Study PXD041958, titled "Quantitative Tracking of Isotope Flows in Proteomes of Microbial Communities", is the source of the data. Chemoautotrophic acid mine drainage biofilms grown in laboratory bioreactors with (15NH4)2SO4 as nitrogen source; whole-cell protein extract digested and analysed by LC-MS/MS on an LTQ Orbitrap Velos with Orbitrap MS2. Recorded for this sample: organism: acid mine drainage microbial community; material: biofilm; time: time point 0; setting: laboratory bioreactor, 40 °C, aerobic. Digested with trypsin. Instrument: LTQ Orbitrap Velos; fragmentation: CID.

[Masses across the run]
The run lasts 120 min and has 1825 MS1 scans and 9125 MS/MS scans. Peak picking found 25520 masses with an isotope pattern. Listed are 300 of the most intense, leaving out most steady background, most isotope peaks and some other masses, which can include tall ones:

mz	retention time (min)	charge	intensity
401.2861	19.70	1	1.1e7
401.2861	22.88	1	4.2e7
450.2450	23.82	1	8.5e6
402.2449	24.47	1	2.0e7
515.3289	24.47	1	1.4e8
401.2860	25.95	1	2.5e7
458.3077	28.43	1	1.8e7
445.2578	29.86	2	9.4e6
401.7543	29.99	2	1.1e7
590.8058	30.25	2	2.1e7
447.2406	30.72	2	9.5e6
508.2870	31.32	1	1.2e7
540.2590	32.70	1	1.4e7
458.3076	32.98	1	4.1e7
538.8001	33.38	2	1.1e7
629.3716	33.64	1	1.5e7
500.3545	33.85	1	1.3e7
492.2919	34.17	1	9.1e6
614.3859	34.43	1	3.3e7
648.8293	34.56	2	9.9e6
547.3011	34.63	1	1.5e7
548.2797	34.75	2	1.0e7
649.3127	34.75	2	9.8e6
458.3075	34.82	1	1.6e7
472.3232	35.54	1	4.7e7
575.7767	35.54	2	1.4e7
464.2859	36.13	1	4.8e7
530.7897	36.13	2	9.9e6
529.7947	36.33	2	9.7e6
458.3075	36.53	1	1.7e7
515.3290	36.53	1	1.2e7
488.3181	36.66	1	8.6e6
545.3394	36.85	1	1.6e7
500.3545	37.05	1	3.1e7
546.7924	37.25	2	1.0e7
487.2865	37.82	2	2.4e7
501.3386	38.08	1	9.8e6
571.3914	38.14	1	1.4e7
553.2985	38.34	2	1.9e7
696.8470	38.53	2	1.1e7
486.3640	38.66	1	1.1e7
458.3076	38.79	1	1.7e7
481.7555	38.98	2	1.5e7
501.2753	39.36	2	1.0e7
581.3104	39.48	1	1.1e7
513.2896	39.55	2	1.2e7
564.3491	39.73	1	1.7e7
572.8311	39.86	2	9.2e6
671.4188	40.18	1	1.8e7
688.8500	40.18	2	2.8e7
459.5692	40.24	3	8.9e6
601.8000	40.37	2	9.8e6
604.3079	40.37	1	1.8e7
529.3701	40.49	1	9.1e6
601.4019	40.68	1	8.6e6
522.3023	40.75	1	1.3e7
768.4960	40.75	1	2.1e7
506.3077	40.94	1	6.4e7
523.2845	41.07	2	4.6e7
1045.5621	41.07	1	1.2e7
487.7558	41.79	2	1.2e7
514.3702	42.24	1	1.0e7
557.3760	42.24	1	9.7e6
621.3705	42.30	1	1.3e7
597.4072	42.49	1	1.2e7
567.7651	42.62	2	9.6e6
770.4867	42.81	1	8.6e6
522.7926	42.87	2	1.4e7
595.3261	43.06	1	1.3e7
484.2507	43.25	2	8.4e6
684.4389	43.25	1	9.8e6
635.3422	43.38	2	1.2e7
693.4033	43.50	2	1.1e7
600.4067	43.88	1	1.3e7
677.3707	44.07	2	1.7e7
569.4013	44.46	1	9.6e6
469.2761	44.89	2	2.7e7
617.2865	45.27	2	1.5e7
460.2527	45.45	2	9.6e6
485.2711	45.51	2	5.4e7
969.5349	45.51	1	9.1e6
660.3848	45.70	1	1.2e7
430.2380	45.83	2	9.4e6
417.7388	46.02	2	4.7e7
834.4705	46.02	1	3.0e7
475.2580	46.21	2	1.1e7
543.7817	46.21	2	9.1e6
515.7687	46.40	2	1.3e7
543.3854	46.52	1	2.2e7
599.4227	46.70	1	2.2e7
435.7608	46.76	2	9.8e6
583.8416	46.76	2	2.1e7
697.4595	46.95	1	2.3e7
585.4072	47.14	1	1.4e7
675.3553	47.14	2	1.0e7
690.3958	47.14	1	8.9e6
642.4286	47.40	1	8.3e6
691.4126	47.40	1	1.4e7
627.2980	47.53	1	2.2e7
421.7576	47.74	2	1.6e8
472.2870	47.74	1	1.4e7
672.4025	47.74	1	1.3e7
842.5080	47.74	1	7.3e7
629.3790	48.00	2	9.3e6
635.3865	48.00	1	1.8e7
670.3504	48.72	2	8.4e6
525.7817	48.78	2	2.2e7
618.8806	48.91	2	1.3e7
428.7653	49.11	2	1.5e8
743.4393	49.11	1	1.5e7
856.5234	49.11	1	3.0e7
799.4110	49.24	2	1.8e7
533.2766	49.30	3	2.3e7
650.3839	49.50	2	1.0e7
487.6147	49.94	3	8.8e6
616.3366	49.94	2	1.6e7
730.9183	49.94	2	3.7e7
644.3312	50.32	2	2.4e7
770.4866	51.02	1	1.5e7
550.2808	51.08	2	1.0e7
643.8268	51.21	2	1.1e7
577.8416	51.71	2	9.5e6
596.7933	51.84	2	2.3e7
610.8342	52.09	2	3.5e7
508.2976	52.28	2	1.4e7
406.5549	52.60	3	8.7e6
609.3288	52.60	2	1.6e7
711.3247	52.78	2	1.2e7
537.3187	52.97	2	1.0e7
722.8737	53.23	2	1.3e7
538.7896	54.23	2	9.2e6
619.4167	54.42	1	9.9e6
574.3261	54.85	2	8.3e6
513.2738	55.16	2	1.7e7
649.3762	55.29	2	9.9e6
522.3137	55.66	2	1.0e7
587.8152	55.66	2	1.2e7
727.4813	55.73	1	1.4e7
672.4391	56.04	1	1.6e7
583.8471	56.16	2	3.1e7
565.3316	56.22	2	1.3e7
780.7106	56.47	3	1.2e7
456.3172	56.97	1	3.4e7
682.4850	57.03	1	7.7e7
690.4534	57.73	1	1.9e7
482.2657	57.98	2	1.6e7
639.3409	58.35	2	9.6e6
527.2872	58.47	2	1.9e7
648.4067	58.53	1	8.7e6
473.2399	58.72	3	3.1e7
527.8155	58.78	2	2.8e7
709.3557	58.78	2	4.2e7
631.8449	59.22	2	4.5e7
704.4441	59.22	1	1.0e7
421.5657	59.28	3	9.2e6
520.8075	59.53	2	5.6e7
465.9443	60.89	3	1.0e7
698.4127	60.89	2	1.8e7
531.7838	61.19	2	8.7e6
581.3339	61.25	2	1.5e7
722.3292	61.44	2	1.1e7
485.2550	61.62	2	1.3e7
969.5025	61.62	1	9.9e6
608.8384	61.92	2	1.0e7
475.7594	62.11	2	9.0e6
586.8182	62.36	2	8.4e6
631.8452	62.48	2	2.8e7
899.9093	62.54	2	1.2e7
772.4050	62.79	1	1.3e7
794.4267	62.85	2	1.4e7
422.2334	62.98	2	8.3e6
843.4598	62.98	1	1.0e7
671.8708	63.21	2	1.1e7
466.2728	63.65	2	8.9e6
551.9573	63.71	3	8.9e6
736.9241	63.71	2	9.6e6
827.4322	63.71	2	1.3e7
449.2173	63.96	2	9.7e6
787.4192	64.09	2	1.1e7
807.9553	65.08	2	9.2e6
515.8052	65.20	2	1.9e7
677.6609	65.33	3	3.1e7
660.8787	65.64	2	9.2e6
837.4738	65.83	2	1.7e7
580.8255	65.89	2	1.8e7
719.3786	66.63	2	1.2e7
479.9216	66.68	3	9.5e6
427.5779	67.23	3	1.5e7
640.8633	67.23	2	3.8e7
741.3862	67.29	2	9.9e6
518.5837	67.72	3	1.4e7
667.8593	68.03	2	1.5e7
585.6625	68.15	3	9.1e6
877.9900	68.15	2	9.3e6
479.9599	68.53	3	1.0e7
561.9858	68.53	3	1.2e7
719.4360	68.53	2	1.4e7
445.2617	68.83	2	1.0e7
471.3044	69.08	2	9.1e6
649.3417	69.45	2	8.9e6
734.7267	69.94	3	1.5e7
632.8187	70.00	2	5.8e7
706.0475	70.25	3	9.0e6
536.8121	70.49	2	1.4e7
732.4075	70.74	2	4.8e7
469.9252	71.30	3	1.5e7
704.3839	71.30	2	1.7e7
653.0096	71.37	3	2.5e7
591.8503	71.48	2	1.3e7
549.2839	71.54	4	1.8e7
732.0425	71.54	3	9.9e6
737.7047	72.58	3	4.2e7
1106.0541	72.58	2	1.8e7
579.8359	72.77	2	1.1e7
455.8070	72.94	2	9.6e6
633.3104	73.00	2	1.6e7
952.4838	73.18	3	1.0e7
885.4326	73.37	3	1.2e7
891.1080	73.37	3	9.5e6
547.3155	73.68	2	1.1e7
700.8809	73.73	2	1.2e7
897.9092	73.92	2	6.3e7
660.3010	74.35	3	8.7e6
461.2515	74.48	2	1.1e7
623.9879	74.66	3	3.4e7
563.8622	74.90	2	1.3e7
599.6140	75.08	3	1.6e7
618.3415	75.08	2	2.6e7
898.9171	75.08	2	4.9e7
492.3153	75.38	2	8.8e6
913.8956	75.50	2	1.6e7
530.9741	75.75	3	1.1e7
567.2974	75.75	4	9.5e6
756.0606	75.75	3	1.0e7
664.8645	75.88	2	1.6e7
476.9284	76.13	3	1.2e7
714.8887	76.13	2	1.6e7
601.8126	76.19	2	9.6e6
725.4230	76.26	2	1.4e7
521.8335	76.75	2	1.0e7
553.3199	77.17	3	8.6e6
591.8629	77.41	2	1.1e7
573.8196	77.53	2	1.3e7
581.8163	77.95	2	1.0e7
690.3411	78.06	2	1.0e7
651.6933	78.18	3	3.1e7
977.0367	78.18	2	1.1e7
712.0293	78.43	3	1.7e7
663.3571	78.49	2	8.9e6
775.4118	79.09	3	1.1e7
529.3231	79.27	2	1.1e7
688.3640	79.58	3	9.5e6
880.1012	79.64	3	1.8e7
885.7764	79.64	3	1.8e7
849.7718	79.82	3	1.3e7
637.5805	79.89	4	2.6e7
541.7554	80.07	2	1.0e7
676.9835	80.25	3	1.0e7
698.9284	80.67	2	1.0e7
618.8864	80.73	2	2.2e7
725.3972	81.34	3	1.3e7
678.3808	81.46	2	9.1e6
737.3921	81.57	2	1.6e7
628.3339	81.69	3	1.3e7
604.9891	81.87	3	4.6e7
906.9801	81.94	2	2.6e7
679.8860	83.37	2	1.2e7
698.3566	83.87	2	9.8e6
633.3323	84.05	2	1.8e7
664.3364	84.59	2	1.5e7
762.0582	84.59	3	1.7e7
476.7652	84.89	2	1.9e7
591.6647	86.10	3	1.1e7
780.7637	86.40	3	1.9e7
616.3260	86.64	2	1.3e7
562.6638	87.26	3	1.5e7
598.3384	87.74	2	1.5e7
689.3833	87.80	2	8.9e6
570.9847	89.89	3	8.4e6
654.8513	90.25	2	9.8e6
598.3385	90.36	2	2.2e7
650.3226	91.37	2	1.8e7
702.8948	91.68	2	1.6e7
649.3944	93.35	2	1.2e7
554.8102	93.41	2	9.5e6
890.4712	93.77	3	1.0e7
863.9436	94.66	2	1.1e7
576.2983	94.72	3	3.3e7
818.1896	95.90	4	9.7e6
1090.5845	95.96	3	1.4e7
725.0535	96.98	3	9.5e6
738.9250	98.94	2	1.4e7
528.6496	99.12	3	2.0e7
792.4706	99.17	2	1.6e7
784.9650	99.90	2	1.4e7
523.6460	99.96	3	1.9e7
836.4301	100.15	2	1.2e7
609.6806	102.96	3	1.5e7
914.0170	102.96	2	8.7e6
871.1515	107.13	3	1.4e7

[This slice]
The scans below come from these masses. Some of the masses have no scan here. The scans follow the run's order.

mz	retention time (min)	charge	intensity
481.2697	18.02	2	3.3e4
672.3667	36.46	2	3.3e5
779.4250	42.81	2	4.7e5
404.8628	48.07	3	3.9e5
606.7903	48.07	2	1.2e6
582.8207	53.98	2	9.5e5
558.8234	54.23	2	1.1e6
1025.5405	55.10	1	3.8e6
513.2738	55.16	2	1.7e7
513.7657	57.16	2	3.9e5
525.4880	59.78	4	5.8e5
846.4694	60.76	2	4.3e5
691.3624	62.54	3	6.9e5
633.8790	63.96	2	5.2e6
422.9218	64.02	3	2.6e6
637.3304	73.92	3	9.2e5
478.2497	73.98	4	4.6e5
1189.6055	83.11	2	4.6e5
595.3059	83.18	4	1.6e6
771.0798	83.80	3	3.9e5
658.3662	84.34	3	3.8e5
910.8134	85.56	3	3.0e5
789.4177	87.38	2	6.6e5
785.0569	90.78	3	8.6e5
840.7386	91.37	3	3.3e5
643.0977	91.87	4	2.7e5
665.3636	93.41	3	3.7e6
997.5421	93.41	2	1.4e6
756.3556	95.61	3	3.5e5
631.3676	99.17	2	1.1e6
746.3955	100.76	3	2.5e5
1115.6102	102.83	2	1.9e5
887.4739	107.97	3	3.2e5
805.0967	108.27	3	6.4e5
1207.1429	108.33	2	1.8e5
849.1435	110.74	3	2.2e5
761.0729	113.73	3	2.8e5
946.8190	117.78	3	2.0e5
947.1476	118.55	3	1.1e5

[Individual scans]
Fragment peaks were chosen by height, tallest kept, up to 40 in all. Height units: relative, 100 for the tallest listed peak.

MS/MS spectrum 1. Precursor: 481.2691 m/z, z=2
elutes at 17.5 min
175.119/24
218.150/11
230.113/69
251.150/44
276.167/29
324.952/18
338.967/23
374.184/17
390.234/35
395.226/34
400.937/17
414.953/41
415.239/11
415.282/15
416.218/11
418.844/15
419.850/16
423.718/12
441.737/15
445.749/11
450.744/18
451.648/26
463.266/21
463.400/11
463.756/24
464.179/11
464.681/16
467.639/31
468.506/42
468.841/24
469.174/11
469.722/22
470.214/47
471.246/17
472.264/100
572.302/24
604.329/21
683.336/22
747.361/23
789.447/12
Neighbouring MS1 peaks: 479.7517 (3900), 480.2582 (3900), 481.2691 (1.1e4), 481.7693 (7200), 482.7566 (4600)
Fragment matches: 230.113 is b(3), 390.234 is y(4), 395.226 is y(8)²⁺, 445.749 is y(9)²⁺, 472.264 is parent-H2O²⁺, 572.302 is b(6), 604.329 is y(6), 789.447 is y(8)
Best hit: ATGKVDAATK
Reliability: 0.98

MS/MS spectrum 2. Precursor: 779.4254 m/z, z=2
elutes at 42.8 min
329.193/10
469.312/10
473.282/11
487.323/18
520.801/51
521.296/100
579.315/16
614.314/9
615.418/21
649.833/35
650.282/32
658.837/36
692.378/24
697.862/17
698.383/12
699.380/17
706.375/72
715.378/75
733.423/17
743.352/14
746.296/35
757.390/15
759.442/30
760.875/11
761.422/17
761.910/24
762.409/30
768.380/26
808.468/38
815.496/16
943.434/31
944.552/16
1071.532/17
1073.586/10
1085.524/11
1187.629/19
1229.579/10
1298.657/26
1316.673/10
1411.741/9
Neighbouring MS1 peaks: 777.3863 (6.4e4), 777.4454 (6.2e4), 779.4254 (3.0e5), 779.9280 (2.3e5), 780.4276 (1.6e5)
Fragment matches: -
Best hit: unidentified

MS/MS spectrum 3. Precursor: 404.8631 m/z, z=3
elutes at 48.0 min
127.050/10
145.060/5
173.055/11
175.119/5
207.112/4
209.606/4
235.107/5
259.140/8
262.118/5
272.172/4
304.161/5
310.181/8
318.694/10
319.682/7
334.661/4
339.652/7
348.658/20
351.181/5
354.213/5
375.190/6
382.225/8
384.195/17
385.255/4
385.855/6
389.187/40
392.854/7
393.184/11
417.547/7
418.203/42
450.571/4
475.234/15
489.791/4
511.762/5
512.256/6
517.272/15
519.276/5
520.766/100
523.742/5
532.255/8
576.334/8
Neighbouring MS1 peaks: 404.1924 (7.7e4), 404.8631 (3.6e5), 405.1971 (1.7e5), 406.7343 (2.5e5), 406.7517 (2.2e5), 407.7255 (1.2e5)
Fragment matches: 145.060 is a(2), 173.055 is b(2), 175.119 is y(1), 209.606 is y(3)²⁺, 259.140 is y(4)²⁺, 304.161 is y(2), 339.652 is b(6)-H2O²⁺, 348.658 is b(6)²⁺, 385.855 is y(9)³⁺, 389.187 is b(7)-H2O²⁺, 418.203 is y(3), 511.762 is y(8)-H2O²⁺, 512.256 is y(8)-NH3²⁺, 517.272 is y(4), 520.766 is y(8)²⁺
Best hit: GN(+0.98)WHVTVNER
Reliability: 0.95

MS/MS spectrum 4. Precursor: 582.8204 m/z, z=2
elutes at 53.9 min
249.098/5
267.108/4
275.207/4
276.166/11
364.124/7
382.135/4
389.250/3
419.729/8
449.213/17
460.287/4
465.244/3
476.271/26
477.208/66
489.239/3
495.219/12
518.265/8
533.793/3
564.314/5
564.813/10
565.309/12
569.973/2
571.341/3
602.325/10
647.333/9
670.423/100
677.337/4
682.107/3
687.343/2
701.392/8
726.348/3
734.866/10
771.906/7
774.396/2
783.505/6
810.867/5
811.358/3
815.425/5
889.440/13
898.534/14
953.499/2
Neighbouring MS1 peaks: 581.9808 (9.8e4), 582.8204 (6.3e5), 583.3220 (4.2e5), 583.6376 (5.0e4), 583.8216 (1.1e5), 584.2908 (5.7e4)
Fragment matches: 249.098 is b(2)-H2O, 267.108 is b(2), 364.124 is b(3)-H2O, 382.135 is b(3), 389.250 is y(3), 460.287 is y(4), 477.208 is b(4)-H2O, 495.219 is b(4), 670.423 is y(6), 687.343 is b(6)-H2O, 783.505 is y(7), 898.534 is y(8)
Best hit: EHDIPIATIR
Reliability: 0.99

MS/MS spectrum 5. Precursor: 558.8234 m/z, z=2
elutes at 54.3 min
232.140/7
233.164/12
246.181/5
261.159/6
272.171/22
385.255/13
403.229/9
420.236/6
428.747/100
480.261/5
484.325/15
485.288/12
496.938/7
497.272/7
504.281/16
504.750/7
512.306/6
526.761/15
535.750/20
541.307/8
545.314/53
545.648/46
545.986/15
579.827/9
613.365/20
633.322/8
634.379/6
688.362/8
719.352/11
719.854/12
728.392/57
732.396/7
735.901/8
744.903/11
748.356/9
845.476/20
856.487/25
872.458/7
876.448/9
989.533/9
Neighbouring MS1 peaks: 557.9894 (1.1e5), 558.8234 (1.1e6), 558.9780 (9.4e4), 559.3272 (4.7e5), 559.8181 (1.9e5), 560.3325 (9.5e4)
Fragment matches: 233.164 is a(2), 261.159 is b(2), 272.171 is y(2), 385.255 is y(3), 420.236 is y(7)-NH3²⁺, 428.747 is y(7)²⁺, 484.325 is y(4), 485.288 is y(8)²⁺, 504.281 is b(4), 613.365 is y(5), 633.322 is b(5), 728.392 is y(6), 732.396 is b(6), 845.476 is b(7), 856.487 is y(7)
Best hit: FLKDEVIPR
Reliability: 0.99

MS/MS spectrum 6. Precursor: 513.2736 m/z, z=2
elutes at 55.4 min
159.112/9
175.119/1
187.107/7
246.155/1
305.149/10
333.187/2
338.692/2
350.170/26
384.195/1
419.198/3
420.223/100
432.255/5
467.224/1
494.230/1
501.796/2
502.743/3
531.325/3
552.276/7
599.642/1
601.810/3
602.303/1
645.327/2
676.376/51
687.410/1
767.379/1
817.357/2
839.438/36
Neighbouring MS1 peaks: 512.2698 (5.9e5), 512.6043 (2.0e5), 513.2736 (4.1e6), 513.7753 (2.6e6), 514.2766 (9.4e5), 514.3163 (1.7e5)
Fragment matches: 159.112 is a(2), 175.119 is y(1), 187.107 is b(2), 338.692 is y(5)²⁺, 350.170 is b(3), 420.223 is y(6)²⁺, 676.376 is y(5), 839.438 is y(6)
Best hit: SVYPYQIR
Reliability: 0.90

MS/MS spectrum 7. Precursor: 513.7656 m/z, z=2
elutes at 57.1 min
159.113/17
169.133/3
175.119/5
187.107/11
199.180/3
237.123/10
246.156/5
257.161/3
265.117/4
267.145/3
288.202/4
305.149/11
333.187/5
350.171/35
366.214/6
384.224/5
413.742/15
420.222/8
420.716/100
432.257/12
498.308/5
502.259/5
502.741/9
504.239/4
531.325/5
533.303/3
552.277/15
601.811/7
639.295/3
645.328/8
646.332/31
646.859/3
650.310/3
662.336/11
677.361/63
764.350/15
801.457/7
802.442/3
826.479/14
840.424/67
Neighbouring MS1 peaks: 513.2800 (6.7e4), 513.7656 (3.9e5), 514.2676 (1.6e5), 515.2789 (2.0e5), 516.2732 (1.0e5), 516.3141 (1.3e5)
Compared with scan 6, this peptide measures about 0.98 Da heavier. Recurring here: scan 6's b(2), b(3) and y(1). Shifted by that mass, divided by the ion's charge: that scan's y(5) to 677.361, y(6) to 840.424, y(6)²⁺ to 420.716.
Fragment matches: 159.113 is a(2), 175.119 is y(1), 187.107 is b(2), 288.202 is y(2), 350.171 is b(3), 420.716 is y(6)²⁺, 677.361 is y(5), 840.424 is y(6)
Best hit: SVYPYQ(+0.98)IR
Reliability: 0.90

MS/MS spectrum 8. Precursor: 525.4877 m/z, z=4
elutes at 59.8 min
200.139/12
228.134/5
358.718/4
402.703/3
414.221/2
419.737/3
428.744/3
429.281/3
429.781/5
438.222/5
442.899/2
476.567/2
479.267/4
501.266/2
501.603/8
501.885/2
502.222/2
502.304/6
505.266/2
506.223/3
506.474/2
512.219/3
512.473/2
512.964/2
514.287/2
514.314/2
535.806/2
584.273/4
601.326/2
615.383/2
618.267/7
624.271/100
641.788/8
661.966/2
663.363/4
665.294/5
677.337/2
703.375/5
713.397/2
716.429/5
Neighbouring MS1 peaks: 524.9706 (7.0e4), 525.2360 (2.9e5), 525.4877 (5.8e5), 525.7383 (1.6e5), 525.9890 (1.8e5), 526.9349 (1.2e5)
Fragment matches: -
Best hit: unknown

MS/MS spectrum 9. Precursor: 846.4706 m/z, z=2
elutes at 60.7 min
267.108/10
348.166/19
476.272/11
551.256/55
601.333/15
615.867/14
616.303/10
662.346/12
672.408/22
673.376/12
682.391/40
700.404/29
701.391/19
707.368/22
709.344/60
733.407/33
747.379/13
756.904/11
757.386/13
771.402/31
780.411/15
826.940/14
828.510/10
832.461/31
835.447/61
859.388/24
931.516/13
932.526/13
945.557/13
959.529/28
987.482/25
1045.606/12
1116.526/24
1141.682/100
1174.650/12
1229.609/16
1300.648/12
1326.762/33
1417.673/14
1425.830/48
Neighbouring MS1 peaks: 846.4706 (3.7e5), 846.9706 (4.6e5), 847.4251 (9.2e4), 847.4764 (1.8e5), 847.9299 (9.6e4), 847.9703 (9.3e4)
Fragment matches: 267.108 is b(2), 348.166 is b(3)-H2O, 476.272 is y(4), 551.256 is b(5), 733.407 is y(7), 747.379 is b(7), 945.557 is y(9), 959.529 is b(9), 1141.682 is y(11), 1326.762 is y(13), 1425.830 is y(14)
Best hit: HQ(+0.98)VGQPVLVGTVSIEK
Reliability: 0.90

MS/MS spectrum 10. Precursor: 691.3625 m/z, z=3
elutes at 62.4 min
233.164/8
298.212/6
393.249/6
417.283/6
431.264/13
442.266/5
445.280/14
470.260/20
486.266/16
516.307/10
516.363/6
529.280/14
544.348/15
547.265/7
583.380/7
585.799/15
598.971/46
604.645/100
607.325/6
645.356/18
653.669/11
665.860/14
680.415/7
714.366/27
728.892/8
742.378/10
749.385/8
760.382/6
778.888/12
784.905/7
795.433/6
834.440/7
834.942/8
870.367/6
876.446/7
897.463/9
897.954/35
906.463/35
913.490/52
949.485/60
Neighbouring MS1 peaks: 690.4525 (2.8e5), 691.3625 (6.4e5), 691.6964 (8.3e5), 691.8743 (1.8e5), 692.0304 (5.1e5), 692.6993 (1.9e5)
Fragment matches: 233.164 is a(2), 486.266 is int(ESRI), 516.307 is y(4), 604.645 is y(15)³⁺, 607.325 is y(10)²⁺, 645.356 is y(5), 653.669 is y(16)³⁺, 714.366 is b(12)²⁺, 728.892 is y(12)²⁺, 742.378 is y(6)-H2O, 760.382 is y(6), 778.888 is b(13)²⁺, 784.905 is y(13)-NH3²⁺, 876.446 is b(15)-NH3²⁺, 897.463 is y(15)-H2O²⁺, 897.954 is y(15)-NH3²⁺, 906.463 is y(15)²⁺, 949.485 is b(16)²⁺
Best hit: LFPEESRIPSRDELVER
Reliability: 0.90

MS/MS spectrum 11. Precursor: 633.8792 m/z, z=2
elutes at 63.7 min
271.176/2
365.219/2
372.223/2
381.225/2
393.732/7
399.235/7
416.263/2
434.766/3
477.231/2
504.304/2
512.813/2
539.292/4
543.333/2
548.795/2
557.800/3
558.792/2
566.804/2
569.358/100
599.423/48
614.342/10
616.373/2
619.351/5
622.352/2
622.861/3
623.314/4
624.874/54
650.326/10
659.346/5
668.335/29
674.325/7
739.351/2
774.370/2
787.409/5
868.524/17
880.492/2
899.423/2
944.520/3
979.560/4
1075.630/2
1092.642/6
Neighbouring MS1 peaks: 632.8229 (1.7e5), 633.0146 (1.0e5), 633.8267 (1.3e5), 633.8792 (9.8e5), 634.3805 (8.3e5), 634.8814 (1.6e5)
Fragment matches: 271.176 is y(2)-NH3, 381.225 is b(3)-H2O, 399.235 is b(3), 434.766 is y(8)²⁺, 504.304 is y(9)-NH3²⁺, 512.813 is y(9)²⁺, 569.358 is y(10)²⁺, 599.423 is y(5), 624.874 is parent-H2O²⁺, 650.326 is b(6)-H2O, 668.335 is b(6), 868.524 is y(8), 880.492 is b(8), 979.560 is b(9), 1092.642 is b(10)
Best hit: EIRPGDIVVIR
Reliability: 0.99

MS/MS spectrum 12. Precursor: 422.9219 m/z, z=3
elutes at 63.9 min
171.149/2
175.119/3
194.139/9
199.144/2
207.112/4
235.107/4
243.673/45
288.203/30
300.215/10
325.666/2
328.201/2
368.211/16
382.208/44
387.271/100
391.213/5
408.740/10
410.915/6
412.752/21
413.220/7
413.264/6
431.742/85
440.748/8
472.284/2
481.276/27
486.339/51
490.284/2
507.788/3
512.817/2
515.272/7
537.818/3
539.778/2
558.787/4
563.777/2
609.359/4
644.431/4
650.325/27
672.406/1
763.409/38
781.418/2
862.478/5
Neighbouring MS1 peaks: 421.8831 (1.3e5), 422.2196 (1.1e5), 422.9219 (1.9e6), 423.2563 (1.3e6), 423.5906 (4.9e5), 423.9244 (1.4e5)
Fragment matches: 171.149 is int(VV-CO), 175.119 is y(1), 194.139 is y(3)²⁺, 199.144 is int(VV), 243.673 is y(4)²⁺, 288.203 is y(2), 300.215 is y(5)²⁺, 325.666 is b(6)-H2O²⁺, 382.208 is b(3)-NH3, 387.271 is y(3), 391.213 is b(7)²⁺, 431.742 is b(8)-H2O²⁺, 440.748 is b(8)²⁺, 481.276 is b(9)-H2O²⁺, 486.339 is y(4), 490.284 is b(9)²⁺, 512.817 is y(9)²⁺, 537.818 is b(10)-H2O²⁺, 650.325 is b(6)-H2O, 763.409 is b(7)-H2O, 781.418 is b(7), 862.478 is b(8)-H2O
Best hit: EIRPGDIVVIR
Reliability: 0.99

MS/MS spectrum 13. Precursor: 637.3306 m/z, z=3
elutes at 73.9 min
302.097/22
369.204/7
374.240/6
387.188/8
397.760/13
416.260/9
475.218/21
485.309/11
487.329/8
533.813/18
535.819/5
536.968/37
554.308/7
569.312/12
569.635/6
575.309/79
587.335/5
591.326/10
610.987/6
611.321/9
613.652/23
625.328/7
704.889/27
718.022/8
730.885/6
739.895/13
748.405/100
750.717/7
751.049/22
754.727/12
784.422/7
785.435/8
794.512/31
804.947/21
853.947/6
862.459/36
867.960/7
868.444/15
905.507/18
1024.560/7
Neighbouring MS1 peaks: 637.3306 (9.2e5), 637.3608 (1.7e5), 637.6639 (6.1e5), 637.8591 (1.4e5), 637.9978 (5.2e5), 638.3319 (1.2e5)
Fragment matches: 302.097 is b(3), 533.813 is y(8)²⁺, 536.968 is y(13)³⁺, 575.309 is y(14)³⁺, 591.326 is y(9)²⁺, 613.652 is y(15)³⁺, 704.889 is y(11)²⁺, 739.895 is y(12)-NH3²⁺, 748.405 is y(12)²⁺, 804.947 is y(13)²⁺, 853.947 is y(14)-NH3²⁺, 862.459 is y(14)²⁺, 868.444 is b(15)²⁺
Best hit: ADDLSNIDKYVITMRR
Reliability: 0.90

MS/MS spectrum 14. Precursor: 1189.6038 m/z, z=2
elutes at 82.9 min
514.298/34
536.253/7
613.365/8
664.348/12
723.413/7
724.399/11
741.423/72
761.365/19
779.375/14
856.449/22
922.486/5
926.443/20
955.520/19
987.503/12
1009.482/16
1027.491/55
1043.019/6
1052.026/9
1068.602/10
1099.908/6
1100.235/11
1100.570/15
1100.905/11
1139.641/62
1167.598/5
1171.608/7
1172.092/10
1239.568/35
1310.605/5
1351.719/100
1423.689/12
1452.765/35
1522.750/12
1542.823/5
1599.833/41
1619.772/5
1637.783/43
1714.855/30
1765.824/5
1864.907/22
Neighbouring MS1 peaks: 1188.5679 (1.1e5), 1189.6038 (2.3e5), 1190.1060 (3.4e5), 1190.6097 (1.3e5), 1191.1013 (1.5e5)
Fragment matches: 514.298 is y(4), 536.253 is b(4), 613.365 is y(5), 664.348 is b(5), 723.413 is y(6)-H2O, 724.399 is y(6)-NH3, 741.423 is y(6), 761.365 is b(6)-H2O, 779.375 is b(6), 856.449 is y(7), 926.443 is b(7), 955.520 is y(8), 987.503 is y(17)²⁺, 1009.482 is b(8)-H2O, 1027.491 is b(8), 1043.019 is y(18)-H2O²⁺, 1052.026 is y(18)²⁺, 1068.602 is y(9), 1139.641 is y(10), 1239.568 is b(10), 1310.605 is b(11), 1351.719 is y(12), 1423.689 is b(12), 1452.765 is y(13), 1522.750 is b(13), 1599.833 is y(14), 1619.772 is b(14)-H2O, 1637.783 is b(14), 1714.855 is y(15), 1864.907 is b(16)
Best hit: FKEMKDFTPDAIVDQVPELR
Reliability: 0.99

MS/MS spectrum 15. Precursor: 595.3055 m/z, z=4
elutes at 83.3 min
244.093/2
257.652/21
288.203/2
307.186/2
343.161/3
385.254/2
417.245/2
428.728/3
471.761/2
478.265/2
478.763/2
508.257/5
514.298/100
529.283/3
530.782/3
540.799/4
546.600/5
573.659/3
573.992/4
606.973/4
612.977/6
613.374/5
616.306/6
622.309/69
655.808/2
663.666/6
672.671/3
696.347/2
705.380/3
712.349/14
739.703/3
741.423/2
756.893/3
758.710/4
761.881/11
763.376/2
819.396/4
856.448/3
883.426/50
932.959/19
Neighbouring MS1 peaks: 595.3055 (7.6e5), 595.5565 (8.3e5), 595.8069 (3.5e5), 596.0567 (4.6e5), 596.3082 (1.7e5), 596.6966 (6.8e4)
Same neutral mass as scan 14, in a different charge state and at about the same time. Recurring here: that scan's y(4), y(6) and y(7).
Fragment matches: 244.093 is int(DQ), 257.652 is y(4)²⁺, 288.203 is y(2), 307.186 is y(5)²⁺, 343.161 is int(VDQ), 417.245 is y(3), 428.728 is y(7)²⁺, 478.265 is y(8)²⁺, 478.763 is y(8)²⁺ isotope, 508.257 is b(13)³⁺, 514.298 is y(4), 546.600 is b(14)³⁺, 622.309 is b(16)³⁺, 655.808 is b(11)²⁺, 712.349 is b(12)²⁺, 741.423 is y(6), 761.881 is b(13)²⁺, 819.396 is b(14)²⁺, 856.448 is y(7), 883.426 is b(15)²⁺, 932.959 is b(16)²⁺
Best hit: FKEMKDFTPDAIVDQVPELR
Reliability: 0.90

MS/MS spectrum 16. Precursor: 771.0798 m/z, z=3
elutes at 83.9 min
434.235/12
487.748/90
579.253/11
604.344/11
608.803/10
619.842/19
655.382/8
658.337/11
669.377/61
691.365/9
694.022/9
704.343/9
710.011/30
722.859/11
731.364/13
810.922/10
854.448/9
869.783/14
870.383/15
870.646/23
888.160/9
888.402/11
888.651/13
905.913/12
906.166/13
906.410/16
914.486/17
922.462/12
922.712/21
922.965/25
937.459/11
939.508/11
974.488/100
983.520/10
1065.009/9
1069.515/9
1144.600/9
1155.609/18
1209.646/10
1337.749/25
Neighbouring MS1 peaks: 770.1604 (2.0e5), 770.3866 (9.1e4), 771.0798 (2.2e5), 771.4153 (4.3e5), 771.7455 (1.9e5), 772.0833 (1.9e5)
Fragment matches: 434.235 is y(4), 487.748 is y(10)²⁺, 604.344 is y(6), 669.377 is b(13)²⁺, 691.365 is y(7), 810.922 is b(16)²⁺, 854.448 is b(17)²⁺, 939.508 is b(19)²⁺, 974.488 is y(10), 1144.600 is y(12), 1337.749 is b(13)
Best hit: KAPVDVVVMDIGLPGESGISATR
Reliability: 0.60

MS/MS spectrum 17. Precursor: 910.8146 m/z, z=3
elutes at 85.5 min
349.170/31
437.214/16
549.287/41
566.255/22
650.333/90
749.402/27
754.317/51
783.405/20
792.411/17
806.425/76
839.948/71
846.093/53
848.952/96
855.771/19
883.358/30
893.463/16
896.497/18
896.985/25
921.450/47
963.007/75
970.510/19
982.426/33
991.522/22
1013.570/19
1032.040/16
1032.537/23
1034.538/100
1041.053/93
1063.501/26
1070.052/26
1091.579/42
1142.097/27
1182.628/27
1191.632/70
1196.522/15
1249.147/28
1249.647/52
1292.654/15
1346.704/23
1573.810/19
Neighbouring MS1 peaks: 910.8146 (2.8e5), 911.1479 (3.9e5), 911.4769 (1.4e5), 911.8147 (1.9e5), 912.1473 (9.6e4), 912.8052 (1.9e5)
Fragment matches: 349.170 is y(3), 549.287 is y(5), 650.333 is y(6), 749.402 is y(7), 783.405 is b(16)-H2O²⁺, 792.411 is b(16)²⁺, 806.425 is y(8), 839.948 is b(17)-H2O²⁺, 848.952 is b(17)²⁺, 896.497 is b(18)-H2O²⁺, 896.985 is b(18)-NH3²⁺, 921.450 is y(9), 963.007 is b(19)²⁺, 970.510 is b(9), 991.522 is b(20)²⁺, 1032.040 is b(21)-H2O²⁺, 1032.537 is b(21)-NH3²⁺, 1034.538 is y(10), 1041.053 is b(21)²⁺, 1091.579 is b(22)²⁺, 1142.097 is b(23)²⁺, 1182.628 is b(24)-H2O²⁺, 1191.632 is b(24)²⁺, 1249.147 is b(25)²⁺, 1249.647 is b(25)²⁺ isotope, 1292.654 is b(26)²⁺
Best hit: GFIEGNPVRPTALGSSLIDGVTTVDSK
Reliability: 0.90

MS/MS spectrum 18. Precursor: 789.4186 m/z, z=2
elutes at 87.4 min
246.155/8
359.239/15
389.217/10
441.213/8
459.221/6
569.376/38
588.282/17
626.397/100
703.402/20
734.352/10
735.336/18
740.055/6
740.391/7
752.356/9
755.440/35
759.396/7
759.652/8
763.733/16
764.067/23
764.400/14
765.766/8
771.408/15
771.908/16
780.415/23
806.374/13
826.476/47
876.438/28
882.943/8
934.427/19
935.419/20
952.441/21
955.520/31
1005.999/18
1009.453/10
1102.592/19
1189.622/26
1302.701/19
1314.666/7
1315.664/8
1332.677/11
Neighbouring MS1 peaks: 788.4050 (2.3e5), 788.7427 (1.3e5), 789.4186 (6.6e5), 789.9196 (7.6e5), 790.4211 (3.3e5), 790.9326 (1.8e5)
Fragment matches: 246.155 is y(2), 359.239 is y(3), 389.217 is b(3), 459.221 is b(4)-NH3, 569.376 is y(5), 626.397 is y(6), 734.352 is b(6)-H2O, 735.336 is b(6)-NH3, 752.356 is b(6), 755.440 is y(7), 780.415 is parent-H2O²⁺, 806.374 is b(7)-NH3, 826.476 is y(8), 934.427 is b(8)-H2O, 935.419 is b(8)-NH3, 952.441 is b(8), 955.520 is y(9), 1009.453 is b(9), 1102.592 is y(10), 1189.622 is y(11), 1302.701 is y(12), 1314.666 is b(12)-H2O, 1315.664 is b(12)-NH3, 1332.677 is b(12)
Best hit: QFLSFEAEGPLLAR
Reliability: 0.99

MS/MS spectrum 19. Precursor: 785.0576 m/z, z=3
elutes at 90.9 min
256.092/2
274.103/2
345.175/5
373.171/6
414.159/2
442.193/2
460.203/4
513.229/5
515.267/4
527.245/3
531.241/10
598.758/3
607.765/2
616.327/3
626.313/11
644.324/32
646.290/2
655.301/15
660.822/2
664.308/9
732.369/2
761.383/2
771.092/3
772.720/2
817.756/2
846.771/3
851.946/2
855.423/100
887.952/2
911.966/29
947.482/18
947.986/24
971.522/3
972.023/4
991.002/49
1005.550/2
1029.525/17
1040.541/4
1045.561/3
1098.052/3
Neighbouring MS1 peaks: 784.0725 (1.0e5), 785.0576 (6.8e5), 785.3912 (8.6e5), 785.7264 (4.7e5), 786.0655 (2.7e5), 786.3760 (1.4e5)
Fragment matches: 256.092 is b(3)-H2O, 274.103 is b(3), 345.175 is a(4), 373.171 is b(4), 442.193 is b(5)-H2O, 460.203 is b(5), 513.229 is b(6)-H2O, 531.241 is b(6), 616.327 is a(7), 626.313 is b(7)-H2O, 644.324 is b(7), 732.369 is y(19)³⁺, 761.383 is y(20)³⁺, 855.423 is b(9), 911.966 is y(15)²⁺, 947.482 is y(16)²⁺, 947.986 is y(16)²⁺ isotope, 991.002 is y(17)²⁺, 1040.541 is y(18)²⁺, 1098.052 is y(19)²⁺
Best hit: ASDVSAIPNMVENVTAYYRPR
Reliability: 0.90

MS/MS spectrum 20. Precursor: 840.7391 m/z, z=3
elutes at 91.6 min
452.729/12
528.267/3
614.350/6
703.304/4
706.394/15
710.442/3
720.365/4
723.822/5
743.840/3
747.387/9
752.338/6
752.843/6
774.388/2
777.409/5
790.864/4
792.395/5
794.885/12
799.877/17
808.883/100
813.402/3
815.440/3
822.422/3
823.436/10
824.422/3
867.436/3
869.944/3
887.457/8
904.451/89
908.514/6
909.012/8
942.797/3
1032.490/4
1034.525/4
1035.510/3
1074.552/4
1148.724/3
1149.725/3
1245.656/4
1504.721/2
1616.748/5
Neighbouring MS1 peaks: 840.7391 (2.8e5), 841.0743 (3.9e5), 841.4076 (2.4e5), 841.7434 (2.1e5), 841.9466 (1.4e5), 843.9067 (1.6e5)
Fragment matches: 452.729 is y(8)²⁺, 720.365 is y(6), 723.822 is b(13)²⁺, 752.338 is b(14)²⁺, 752.843 is b(14)²⁺ isotope, 799.877 is b(15)-H2O²⁺, 808.883 is b(15)²⁺, 904.451 is y(8), 1074.552 is y(10), 1616.748 is b(15)
Best hit: TSPVFHDGSELFEGIPSPFEATR
Reliability: 0.60

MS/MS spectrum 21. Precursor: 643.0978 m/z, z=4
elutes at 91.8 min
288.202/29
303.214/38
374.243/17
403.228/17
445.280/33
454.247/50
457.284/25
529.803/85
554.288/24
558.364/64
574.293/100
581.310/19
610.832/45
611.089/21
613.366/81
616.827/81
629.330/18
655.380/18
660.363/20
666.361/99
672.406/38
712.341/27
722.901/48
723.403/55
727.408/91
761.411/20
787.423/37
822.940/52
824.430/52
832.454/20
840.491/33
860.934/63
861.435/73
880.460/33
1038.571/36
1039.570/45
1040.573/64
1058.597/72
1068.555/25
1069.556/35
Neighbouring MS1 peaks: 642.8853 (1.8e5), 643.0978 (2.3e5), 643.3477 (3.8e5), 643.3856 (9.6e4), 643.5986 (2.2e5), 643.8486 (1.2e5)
Fragment matches: 303.214 is y(2), 454.247 is b(8)-H2O²⁺, 554.288 is b(10)-H2O²⁺, 581.310 is y(10)²⁺, 610.832 is b(11)-H2O²⁺, 616.827 is y(11)²⁺, 660.363 is b(12)-H2O²⁺, 666.361 is y(12)²⁺, 722.901 is y(13)²⁺, 723.403 is y(13)²⁺ isotope, 761.411 is y(6), 787.423 is y(14)²⁺, 822.940 is y(15)²⁺, 832.454 is y(7), 880.460 is y(16)²⁺, 1069.556 is b(20)²⁺
Best hit: EVKKPEVDAQ(+0.98)LVAESIASQ(+0.98)LEKR
Reliability: 0.98

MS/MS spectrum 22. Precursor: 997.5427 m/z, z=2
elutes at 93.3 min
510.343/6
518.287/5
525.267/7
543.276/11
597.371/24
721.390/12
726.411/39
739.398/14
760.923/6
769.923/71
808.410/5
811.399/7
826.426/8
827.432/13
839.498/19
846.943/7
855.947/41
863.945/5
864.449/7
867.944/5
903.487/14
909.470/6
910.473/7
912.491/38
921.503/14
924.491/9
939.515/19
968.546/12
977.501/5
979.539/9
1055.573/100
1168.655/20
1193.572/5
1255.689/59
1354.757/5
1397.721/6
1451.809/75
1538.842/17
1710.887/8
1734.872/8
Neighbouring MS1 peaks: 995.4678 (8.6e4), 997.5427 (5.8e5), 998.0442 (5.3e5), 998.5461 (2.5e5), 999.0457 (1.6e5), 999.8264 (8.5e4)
Fragment matches: 510.343 is y(4), 525.267 is b(6)-H2O, 543.276 is b(6), 597.371 is y(5), 721.390 is b(8)-H2O, 726.411 is y(6), 739.398 is b(8), 760.923 is y(14)-H2O²⁺, 769.923 is y(14)²⁺, 811.399 is b(16)²⁺, 826.426 is b(9), 827.432 is y(15)²⁺, 839.498 is y(7), 846.943 is y(16)-H2O²⁺, 855.947 is y(16)²⁺, 867.944 is b(17)²⁺, 903.487 is y(17)-H2O²⁺, 912.491 is y(17)²⁺, 921.503 is b(10)-H2O, 924.491 is b(18)²⁺, 939.515 is b(10), 968.546 is y(8), 1055.573 is y(9), 1168.655 is y(10), 1255.689 is y(11), 1354.757 is y(12), 1397.721 is b(14), 1451.809 is y(13), 1538.842 is y(14), 1710.887 is y(16)
Best hit: GLIGDSPVSISELESHILK
Reliability: 0.99

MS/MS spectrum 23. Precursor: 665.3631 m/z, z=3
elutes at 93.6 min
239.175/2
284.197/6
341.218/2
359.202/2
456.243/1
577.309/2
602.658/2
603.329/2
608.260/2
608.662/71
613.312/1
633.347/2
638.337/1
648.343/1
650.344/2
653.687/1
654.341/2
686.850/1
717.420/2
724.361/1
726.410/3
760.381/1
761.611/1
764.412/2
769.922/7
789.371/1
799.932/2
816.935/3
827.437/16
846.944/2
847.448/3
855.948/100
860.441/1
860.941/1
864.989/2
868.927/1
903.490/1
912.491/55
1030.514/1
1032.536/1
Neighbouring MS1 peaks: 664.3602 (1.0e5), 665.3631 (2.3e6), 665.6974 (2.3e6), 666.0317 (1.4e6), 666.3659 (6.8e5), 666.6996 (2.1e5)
The same neutral mass as scan 22, at another charge and at about the same time. Recurring here: scan 22's y(6), y(14)²⁺, y(15)²⁺, y(16)²⁺ and y(17)²⁺.
Fragment matches: 284.197 is b(3), 341.218 is b(4), 456.243 is b(5), 608.662 is y(17)³⁺, 726.410 is y(6), 769.922 is y(14)²⁺, 827.437 is y(15)²⁺, 846.944 is y(16)-H2O²⁺, 847.448 is y(16)-H2O²⁺ isotope, 855.948 is y(16)²⁺, 903.490 is y(17)-H2O²⁺, 912.491 is y(17)²⁺
Best hit: GLIGDSPVSISELESHILK
Reliability: 0.90

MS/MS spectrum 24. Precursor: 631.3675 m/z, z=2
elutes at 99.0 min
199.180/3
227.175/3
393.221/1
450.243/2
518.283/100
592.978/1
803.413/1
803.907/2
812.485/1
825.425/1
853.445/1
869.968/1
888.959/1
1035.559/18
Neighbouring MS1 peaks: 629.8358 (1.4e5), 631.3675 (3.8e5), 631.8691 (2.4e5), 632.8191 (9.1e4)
Fragment matches: 199.180 is a(2), 227.175 is b(2), 393.221 is y(3), 450.243 is y(4), 518.283 is y(9)²⁺, 812.485 is b(7), 825.425 is y(7), 1035.559 is y(9)
Best hit: LIPIDFIGFAR
Reliability: 0.90

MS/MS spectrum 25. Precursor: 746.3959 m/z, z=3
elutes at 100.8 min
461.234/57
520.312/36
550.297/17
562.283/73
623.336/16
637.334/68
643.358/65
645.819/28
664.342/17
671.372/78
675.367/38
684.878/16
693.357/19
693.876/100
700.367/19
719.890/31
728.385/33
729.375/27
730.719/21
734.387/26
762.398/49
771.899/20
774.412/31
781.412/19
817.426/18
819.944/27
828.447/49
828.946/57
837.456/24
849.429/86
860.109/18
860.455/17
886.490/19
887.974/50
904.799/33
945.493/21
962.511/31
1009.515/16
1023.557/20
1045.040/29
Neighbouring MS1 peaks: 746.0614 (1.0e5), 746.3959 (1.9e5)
Fragment matches: 461.234 is y(4), 562.283 is y(5), 637.334 is b(12)²⁺, 675.367 is y(6), 684.878 is b(13)-H2O²⁺, 693.876 is b(13)²⁺, 728.385 is b(14)-H2O²⁺, 762.398 is y(7), 771.899 is b(15)-H2O²⁺, 828.447 is b(16)-H2O²⁺, 828.946 is b(16)-H2O²⁺ isotope, 837.456 is b(16)²⁺, 849.429 is y(8), 887.974 is b(17)²⁺, 945.493 is y(9)-NH3, 962.511 is y(9), 1009.515 is b(19)²⁺, 1045.040 is b(20)²⁺
Best hit: SSVSNLKEVTDILSSITNEAK selected as M+2
Reliability: 0.90

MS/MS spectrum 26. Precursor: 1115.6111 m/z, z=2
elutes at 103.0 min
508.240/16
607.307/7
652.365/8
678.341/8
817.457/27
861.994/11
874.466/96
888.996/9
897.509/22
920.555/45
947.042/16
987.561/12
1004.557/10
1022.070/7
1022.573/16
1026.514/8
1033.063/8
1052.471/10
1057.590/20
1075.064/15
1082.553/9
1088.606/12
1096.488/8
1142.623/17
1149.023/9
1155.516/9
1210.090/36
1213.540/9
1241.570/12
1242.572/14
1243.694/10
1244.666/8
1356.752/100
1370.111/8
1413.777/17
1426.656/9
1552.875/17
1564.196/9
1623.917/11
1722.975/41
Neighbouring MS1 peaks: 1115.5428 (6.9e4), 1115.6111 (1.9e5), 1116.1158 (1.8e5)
Fragment matches: 508.240 is y(5), 607.307 is y(6), 678.341 is y(7), 817.457 is b(7), 861.994 is b(16)²⁺, 874.466 is y(9), 888.996 is b(17)-NH3²⁺, 897.509 is b(17)²⁺, 947.042 is b(18)²⁺, 987.561 is y(10), 1004.557 is b(19)²⁺, 1026.514 is b(9)-NH3, 1033.063 is b(20)²⁺, 1088.606 is y(11), 1142.623 is b(10), 1356.752 is b(12), 1413.777 is y(14), 1552.875 is b(14), 1623.917 is b(15), 1722.975 is b(16)
Best hit: AFIISERPEVTLPVAVAVDGF
Reliability: 0.99

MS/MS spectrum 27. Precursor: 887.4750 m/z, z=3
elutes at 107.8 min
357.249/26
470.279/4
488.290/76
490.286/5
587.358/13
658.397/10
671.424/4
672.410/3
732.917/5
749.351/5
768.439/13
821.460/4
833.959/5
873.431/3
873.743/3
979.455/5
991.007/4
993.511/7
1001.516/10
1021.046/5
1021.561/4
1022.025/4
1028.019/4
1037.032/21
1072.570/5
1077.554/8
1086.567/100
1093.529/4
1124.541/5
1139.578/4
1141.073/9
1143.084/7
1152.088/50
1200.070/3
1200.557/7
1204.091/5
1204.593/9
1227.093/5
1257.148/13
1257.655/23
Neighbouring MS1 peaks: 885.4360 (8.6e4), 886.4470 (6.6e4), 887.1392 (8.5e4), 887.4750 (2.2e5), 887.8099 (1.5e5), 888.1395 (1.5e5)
Fragment matches: 357.249 is y(3), 470.279 is y(4)-H2O, 488.290 is y(4), 587.358 is y(5), 658.397 is y(6), 732.917 is b(14)²⁺, 768.439 is b(15)²⁺, 821.460 is y(7), 833.959 is b(16)²⁺, 993.511 is y(9), 1001.516 is b(19)²⁺, 1028.019 is b(20)-H2O²⁺, 1037.032 is b(20)²⁺, 1077.554 is b(21)-H2O²⁺, 1086.567 is b(21)²⁺, 1124.541 is y(10), 1143.084 is b(22)-H2O²⁺, 1152.088 is b(22)²⁺, 1257.148 is b(24)²⁺, 1257.655 is b(24)²⁺ isotope
Best hit: VVVTEIDPIKGLEAAMDGYAVMPIK selected as M+1
Reliability: 0.90

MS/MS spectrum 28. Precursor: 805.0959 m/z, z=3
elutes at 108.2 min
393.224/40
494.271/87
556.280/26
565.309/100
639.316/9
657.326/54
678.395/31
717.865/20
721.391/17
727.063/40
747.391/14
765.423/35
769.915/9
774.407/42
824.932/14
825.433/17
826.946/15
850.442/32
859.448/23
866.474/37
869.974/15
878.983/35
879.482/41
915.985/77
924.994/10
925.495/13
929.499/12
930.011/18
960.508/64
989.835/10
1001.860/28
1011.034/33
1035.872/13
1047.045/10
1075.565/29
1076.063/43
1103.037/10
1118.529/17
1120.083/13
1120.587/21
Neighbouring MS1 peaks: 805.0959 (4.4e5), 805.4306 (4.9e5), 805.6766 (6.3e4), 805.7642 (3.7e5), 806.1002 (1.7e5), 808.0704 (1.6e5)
Fragment matches: 393.224 is y(3), 494.271 is y(4), 556.280 is b(5), 565.309 is y(5), 639.316 is b(6)-H2O, 657.326 is b(6), 678.395 is y(6), 765.423 is y(7), 866.474 is y(8), 869.974 is y(17)-H2O²⁺, 878.983 is y(17)²⁺, 879.482 is y(17)²⁺ isotope, 929.499 is y(18)²⁺
Best hit: ICPIETPEGPNIGLITSLATFAR
Reliability: 0.90

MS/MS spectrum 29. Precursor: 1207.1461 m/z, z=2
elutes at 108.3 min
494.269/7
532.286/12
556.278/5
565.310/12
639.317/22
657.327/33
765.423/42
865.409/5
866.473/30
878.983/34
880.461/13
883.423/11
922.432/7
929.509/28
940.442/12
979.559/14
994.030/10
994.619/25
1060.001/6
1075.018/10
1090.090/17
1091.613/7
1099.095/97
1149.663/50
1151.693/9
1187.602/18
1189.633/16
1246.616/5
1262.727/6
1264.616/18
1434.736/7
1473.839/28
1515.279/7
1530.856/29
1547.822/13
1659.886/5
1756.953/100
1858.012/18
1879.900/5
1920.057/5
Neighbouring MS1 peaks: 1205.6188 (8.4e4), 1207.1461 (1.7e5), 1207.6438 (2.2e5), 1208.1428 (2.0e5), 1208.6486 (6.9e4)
Same neutral mass as scan 28, at another charge and at about the same time. Recurring here: scan 28's b(5), b(6), y(4), y(5), y(7), y(8), y(17)²⁺ and y(18)²⁺.
Fragment matches: 494.269 is y(4), 556.278 is b(5), 565.310 is y(5), 639.317 is b(6)-H2O, 657.327 is b(6), 765.423 is y(7), 865.409 is b(8)-H2O, 866.473 is y(8), 878.983 is y(17)²⁺, 883.423 is b(8), 922.432 is b(9)-H2O, 929.509 is y(18)²⁺, 940.442 is b(9), 979.559 is y(9), 994.030 is y(19)²⁺, 1090.090 is y(21)-H2O²⁺, 1099.095 is y(21)²⁺, 1149.663 is y(11), 1246.616 is b(12)-H2O, 1262.727 is y(12), 1264.616 is b(12), 1434.736 is b(14), 1473.839 is y(14), 1530.856 is y(15), 1547.822 is b(15), 1659.886 is y(16), 1756.953 is y(17), 1858.012 is y(18)
Best hit: ICPIETPEGPNIGLITSLATFAR
Reliability: 0.99

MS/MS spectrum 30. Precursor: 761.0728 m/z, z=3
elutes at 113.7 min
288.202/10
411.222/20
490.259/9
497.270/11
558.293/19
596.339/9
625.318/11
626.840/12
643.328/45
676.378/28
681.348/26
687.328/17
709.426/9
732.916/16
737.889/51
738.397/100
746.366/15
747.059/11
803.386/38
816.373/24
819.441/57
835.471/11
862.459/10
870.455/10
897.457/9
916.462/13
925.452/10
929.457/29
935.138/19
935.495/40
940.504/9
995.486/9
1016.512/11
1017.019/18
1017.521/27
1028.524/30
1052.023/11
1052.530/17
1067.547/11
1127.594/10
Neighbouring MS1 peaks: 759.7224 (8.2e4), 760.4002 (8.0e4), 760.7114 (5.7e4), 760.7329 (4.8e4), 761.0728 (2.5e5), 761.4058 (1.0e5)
Fragment matches: 411.222 is y(3), 497.270 is int(PATQV), 558.293 is y(4), 596.339 is int(PATQVV), 625.318 is b(6)-H2O, 643.328 is b(6), 687.328 is y(5), 738.397 is b(7)-H2O, 816.373 is y(6), 819.441 is y(14)²⁺, 929.457 is y(7), 940.504 is y(16)²⁺, 1028.524 is y(8), 1127.594 is y(9)
Best hit: GTIEEILPATQVVIEEFYTK selected as M+1
Reliability: 0.90

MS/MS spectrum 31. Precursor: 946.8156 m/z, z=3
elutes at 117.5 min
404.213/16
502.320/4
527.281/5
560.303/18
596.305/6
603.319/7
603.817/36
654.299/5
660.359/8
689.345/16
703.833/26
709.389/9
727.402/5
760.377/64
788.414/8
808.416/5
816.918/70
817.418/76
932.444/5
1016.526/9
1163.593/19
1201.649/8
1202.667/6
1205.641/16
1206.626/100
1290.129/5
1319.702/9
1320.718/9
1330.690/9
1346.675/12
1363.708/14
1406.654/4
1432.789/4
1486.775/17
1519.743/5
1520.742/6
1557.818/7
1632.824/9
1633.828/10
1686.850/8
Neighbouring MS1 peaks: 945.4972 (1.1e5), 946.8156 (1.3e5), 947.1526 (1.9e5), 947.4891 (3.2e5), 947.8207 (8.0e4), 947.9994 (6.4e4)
Fragment matches: 502.320 is y(4), 603.817 is y(10)²⁺, 660.359 is y(11)²⁺, 1206.626 is y(10), 1319.702 is y(11), 1406.654 is b(13), 1432.789 is y(12), 1519.743 is b(14), 1520.742 is b(14) isotope, 1632.824 is b(15), 1633.828 is b(15) isotope
Best hit: VQELSTENGAMFVLLPEETFTQ(+0.98)IIK
Reliability: 0.50

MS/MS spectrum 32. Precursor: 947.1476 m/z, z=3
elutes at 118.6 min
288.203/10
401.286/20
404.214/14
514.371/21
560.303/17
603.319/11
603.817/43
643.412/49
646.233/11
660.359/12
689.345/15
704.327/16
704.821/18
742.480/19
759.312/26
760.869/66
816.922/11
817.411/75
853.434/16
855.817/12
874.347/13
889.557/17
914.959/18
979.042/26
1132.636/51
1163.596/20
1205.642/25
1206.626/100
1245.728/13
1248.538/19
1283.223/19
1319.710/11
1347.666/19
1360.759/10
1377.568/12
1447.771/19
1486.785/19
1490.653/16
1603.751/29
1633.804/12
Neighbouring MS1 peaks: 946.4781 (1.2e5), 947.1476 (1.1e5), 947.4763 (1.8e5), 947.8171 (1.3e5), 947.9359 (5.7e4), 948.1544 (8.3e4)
Fragment matches: 603.817 is y(10)²⁺, 660.359 is y(11)²⁺, 1206.626 is y(10), 1319.710 is y(11), 1633.804 is b(15)
Best hit: VQELSTEN(+0.98)GAMFVLLPEETFTQ(+0.98)IIK
Reliability: 0.40
Alternatives: VQ(+0.98)ELSTENGAMFVLLPEETFTQ(+0.98)IIK 0.15
The fragments leave the site open.

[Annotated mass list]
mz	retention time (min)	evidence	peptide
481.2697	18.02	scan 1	ATGKVDAATK
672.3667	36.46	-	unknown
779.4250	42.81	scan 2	unknown
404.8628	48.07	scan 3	GN(+0.98)WHVTVNER
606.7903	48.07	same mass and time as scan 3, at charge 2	GN(+0.98)WHVTVNER
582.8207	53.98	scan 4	EHDIPIATIR
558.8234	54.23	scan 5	FLKDEVIPR
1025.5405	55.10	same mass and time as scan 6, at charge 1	SVYPYQIR
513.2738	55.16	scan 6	SVYPYQIR
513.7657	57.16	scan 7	SVYPYQ(+0.98)IR
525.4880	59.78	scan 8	unknown
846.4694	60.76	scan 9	HQ(+0.98)VGQPVLVGTVSIEK
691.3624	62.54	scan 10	LFPEESRIPSRDELVER
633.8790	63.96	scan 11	EIRPGDIVVIR
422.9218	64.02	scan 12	EIRPGDIVVIR
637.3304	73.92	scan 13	ADDLSNIDKYVITMRR
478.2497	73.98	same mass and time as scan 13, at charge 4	ADDLSNIDKYVITMRR
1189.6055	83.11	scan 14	FKEMKDFTPDAIVDQVPELR
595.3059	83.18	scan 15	FKEMKDFTPDAIVDQVPELR
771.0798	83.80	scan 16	KAPVDVVVMDIGLPGESGISATR (uncertain)
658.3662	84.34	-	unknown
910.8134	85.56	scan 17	GFIEGNPVRPTALGSSLIDGVTTVDSK
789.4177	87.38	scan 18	QFLSFEAEGPLLAR
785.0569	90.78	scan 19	ASDVSAIPNMVENVTAYYRPR
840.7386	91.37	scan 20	TSPVFHDGSELFEGIPSPFEATR (uncertain)
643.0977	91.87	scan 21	EVKKPEVDAQ(+0.98)LVAESIASQ(+0.98)LEKR
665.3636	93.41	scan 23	GLIGDSPVSISELESHILK
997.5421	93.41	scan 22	GLIGDSPVSISELESHILK
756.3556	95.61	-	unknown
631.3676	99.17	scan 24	LIPIDFIGFAR
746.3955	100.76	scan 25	SSVSNLKEVTDILSSITNEAK selected as M+2
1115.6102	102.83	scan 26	AFIISERPEVTLPVAVAVDGF
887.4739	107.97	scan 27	VVVTEIDPIKGLEAAMDGYAVMPIK selected as M+1
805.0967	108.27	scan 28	ICPIETPEGPNIGLITSLATFAR
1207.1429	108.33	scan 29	ICPIETPEGPNIGLITSLATFAR
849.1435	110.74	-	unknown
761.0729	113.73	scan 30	GTIEEILPATQVVIEEFYTK selected as M+1
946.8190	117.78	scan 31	VQELSTENGAMFVLLPEETFTQ(+0.98)IIK (uncertain)
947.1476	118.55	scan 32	VQELSTEN(+0.98)GAMFVLLPEETFTQ(+0.98)IIK (only a guess)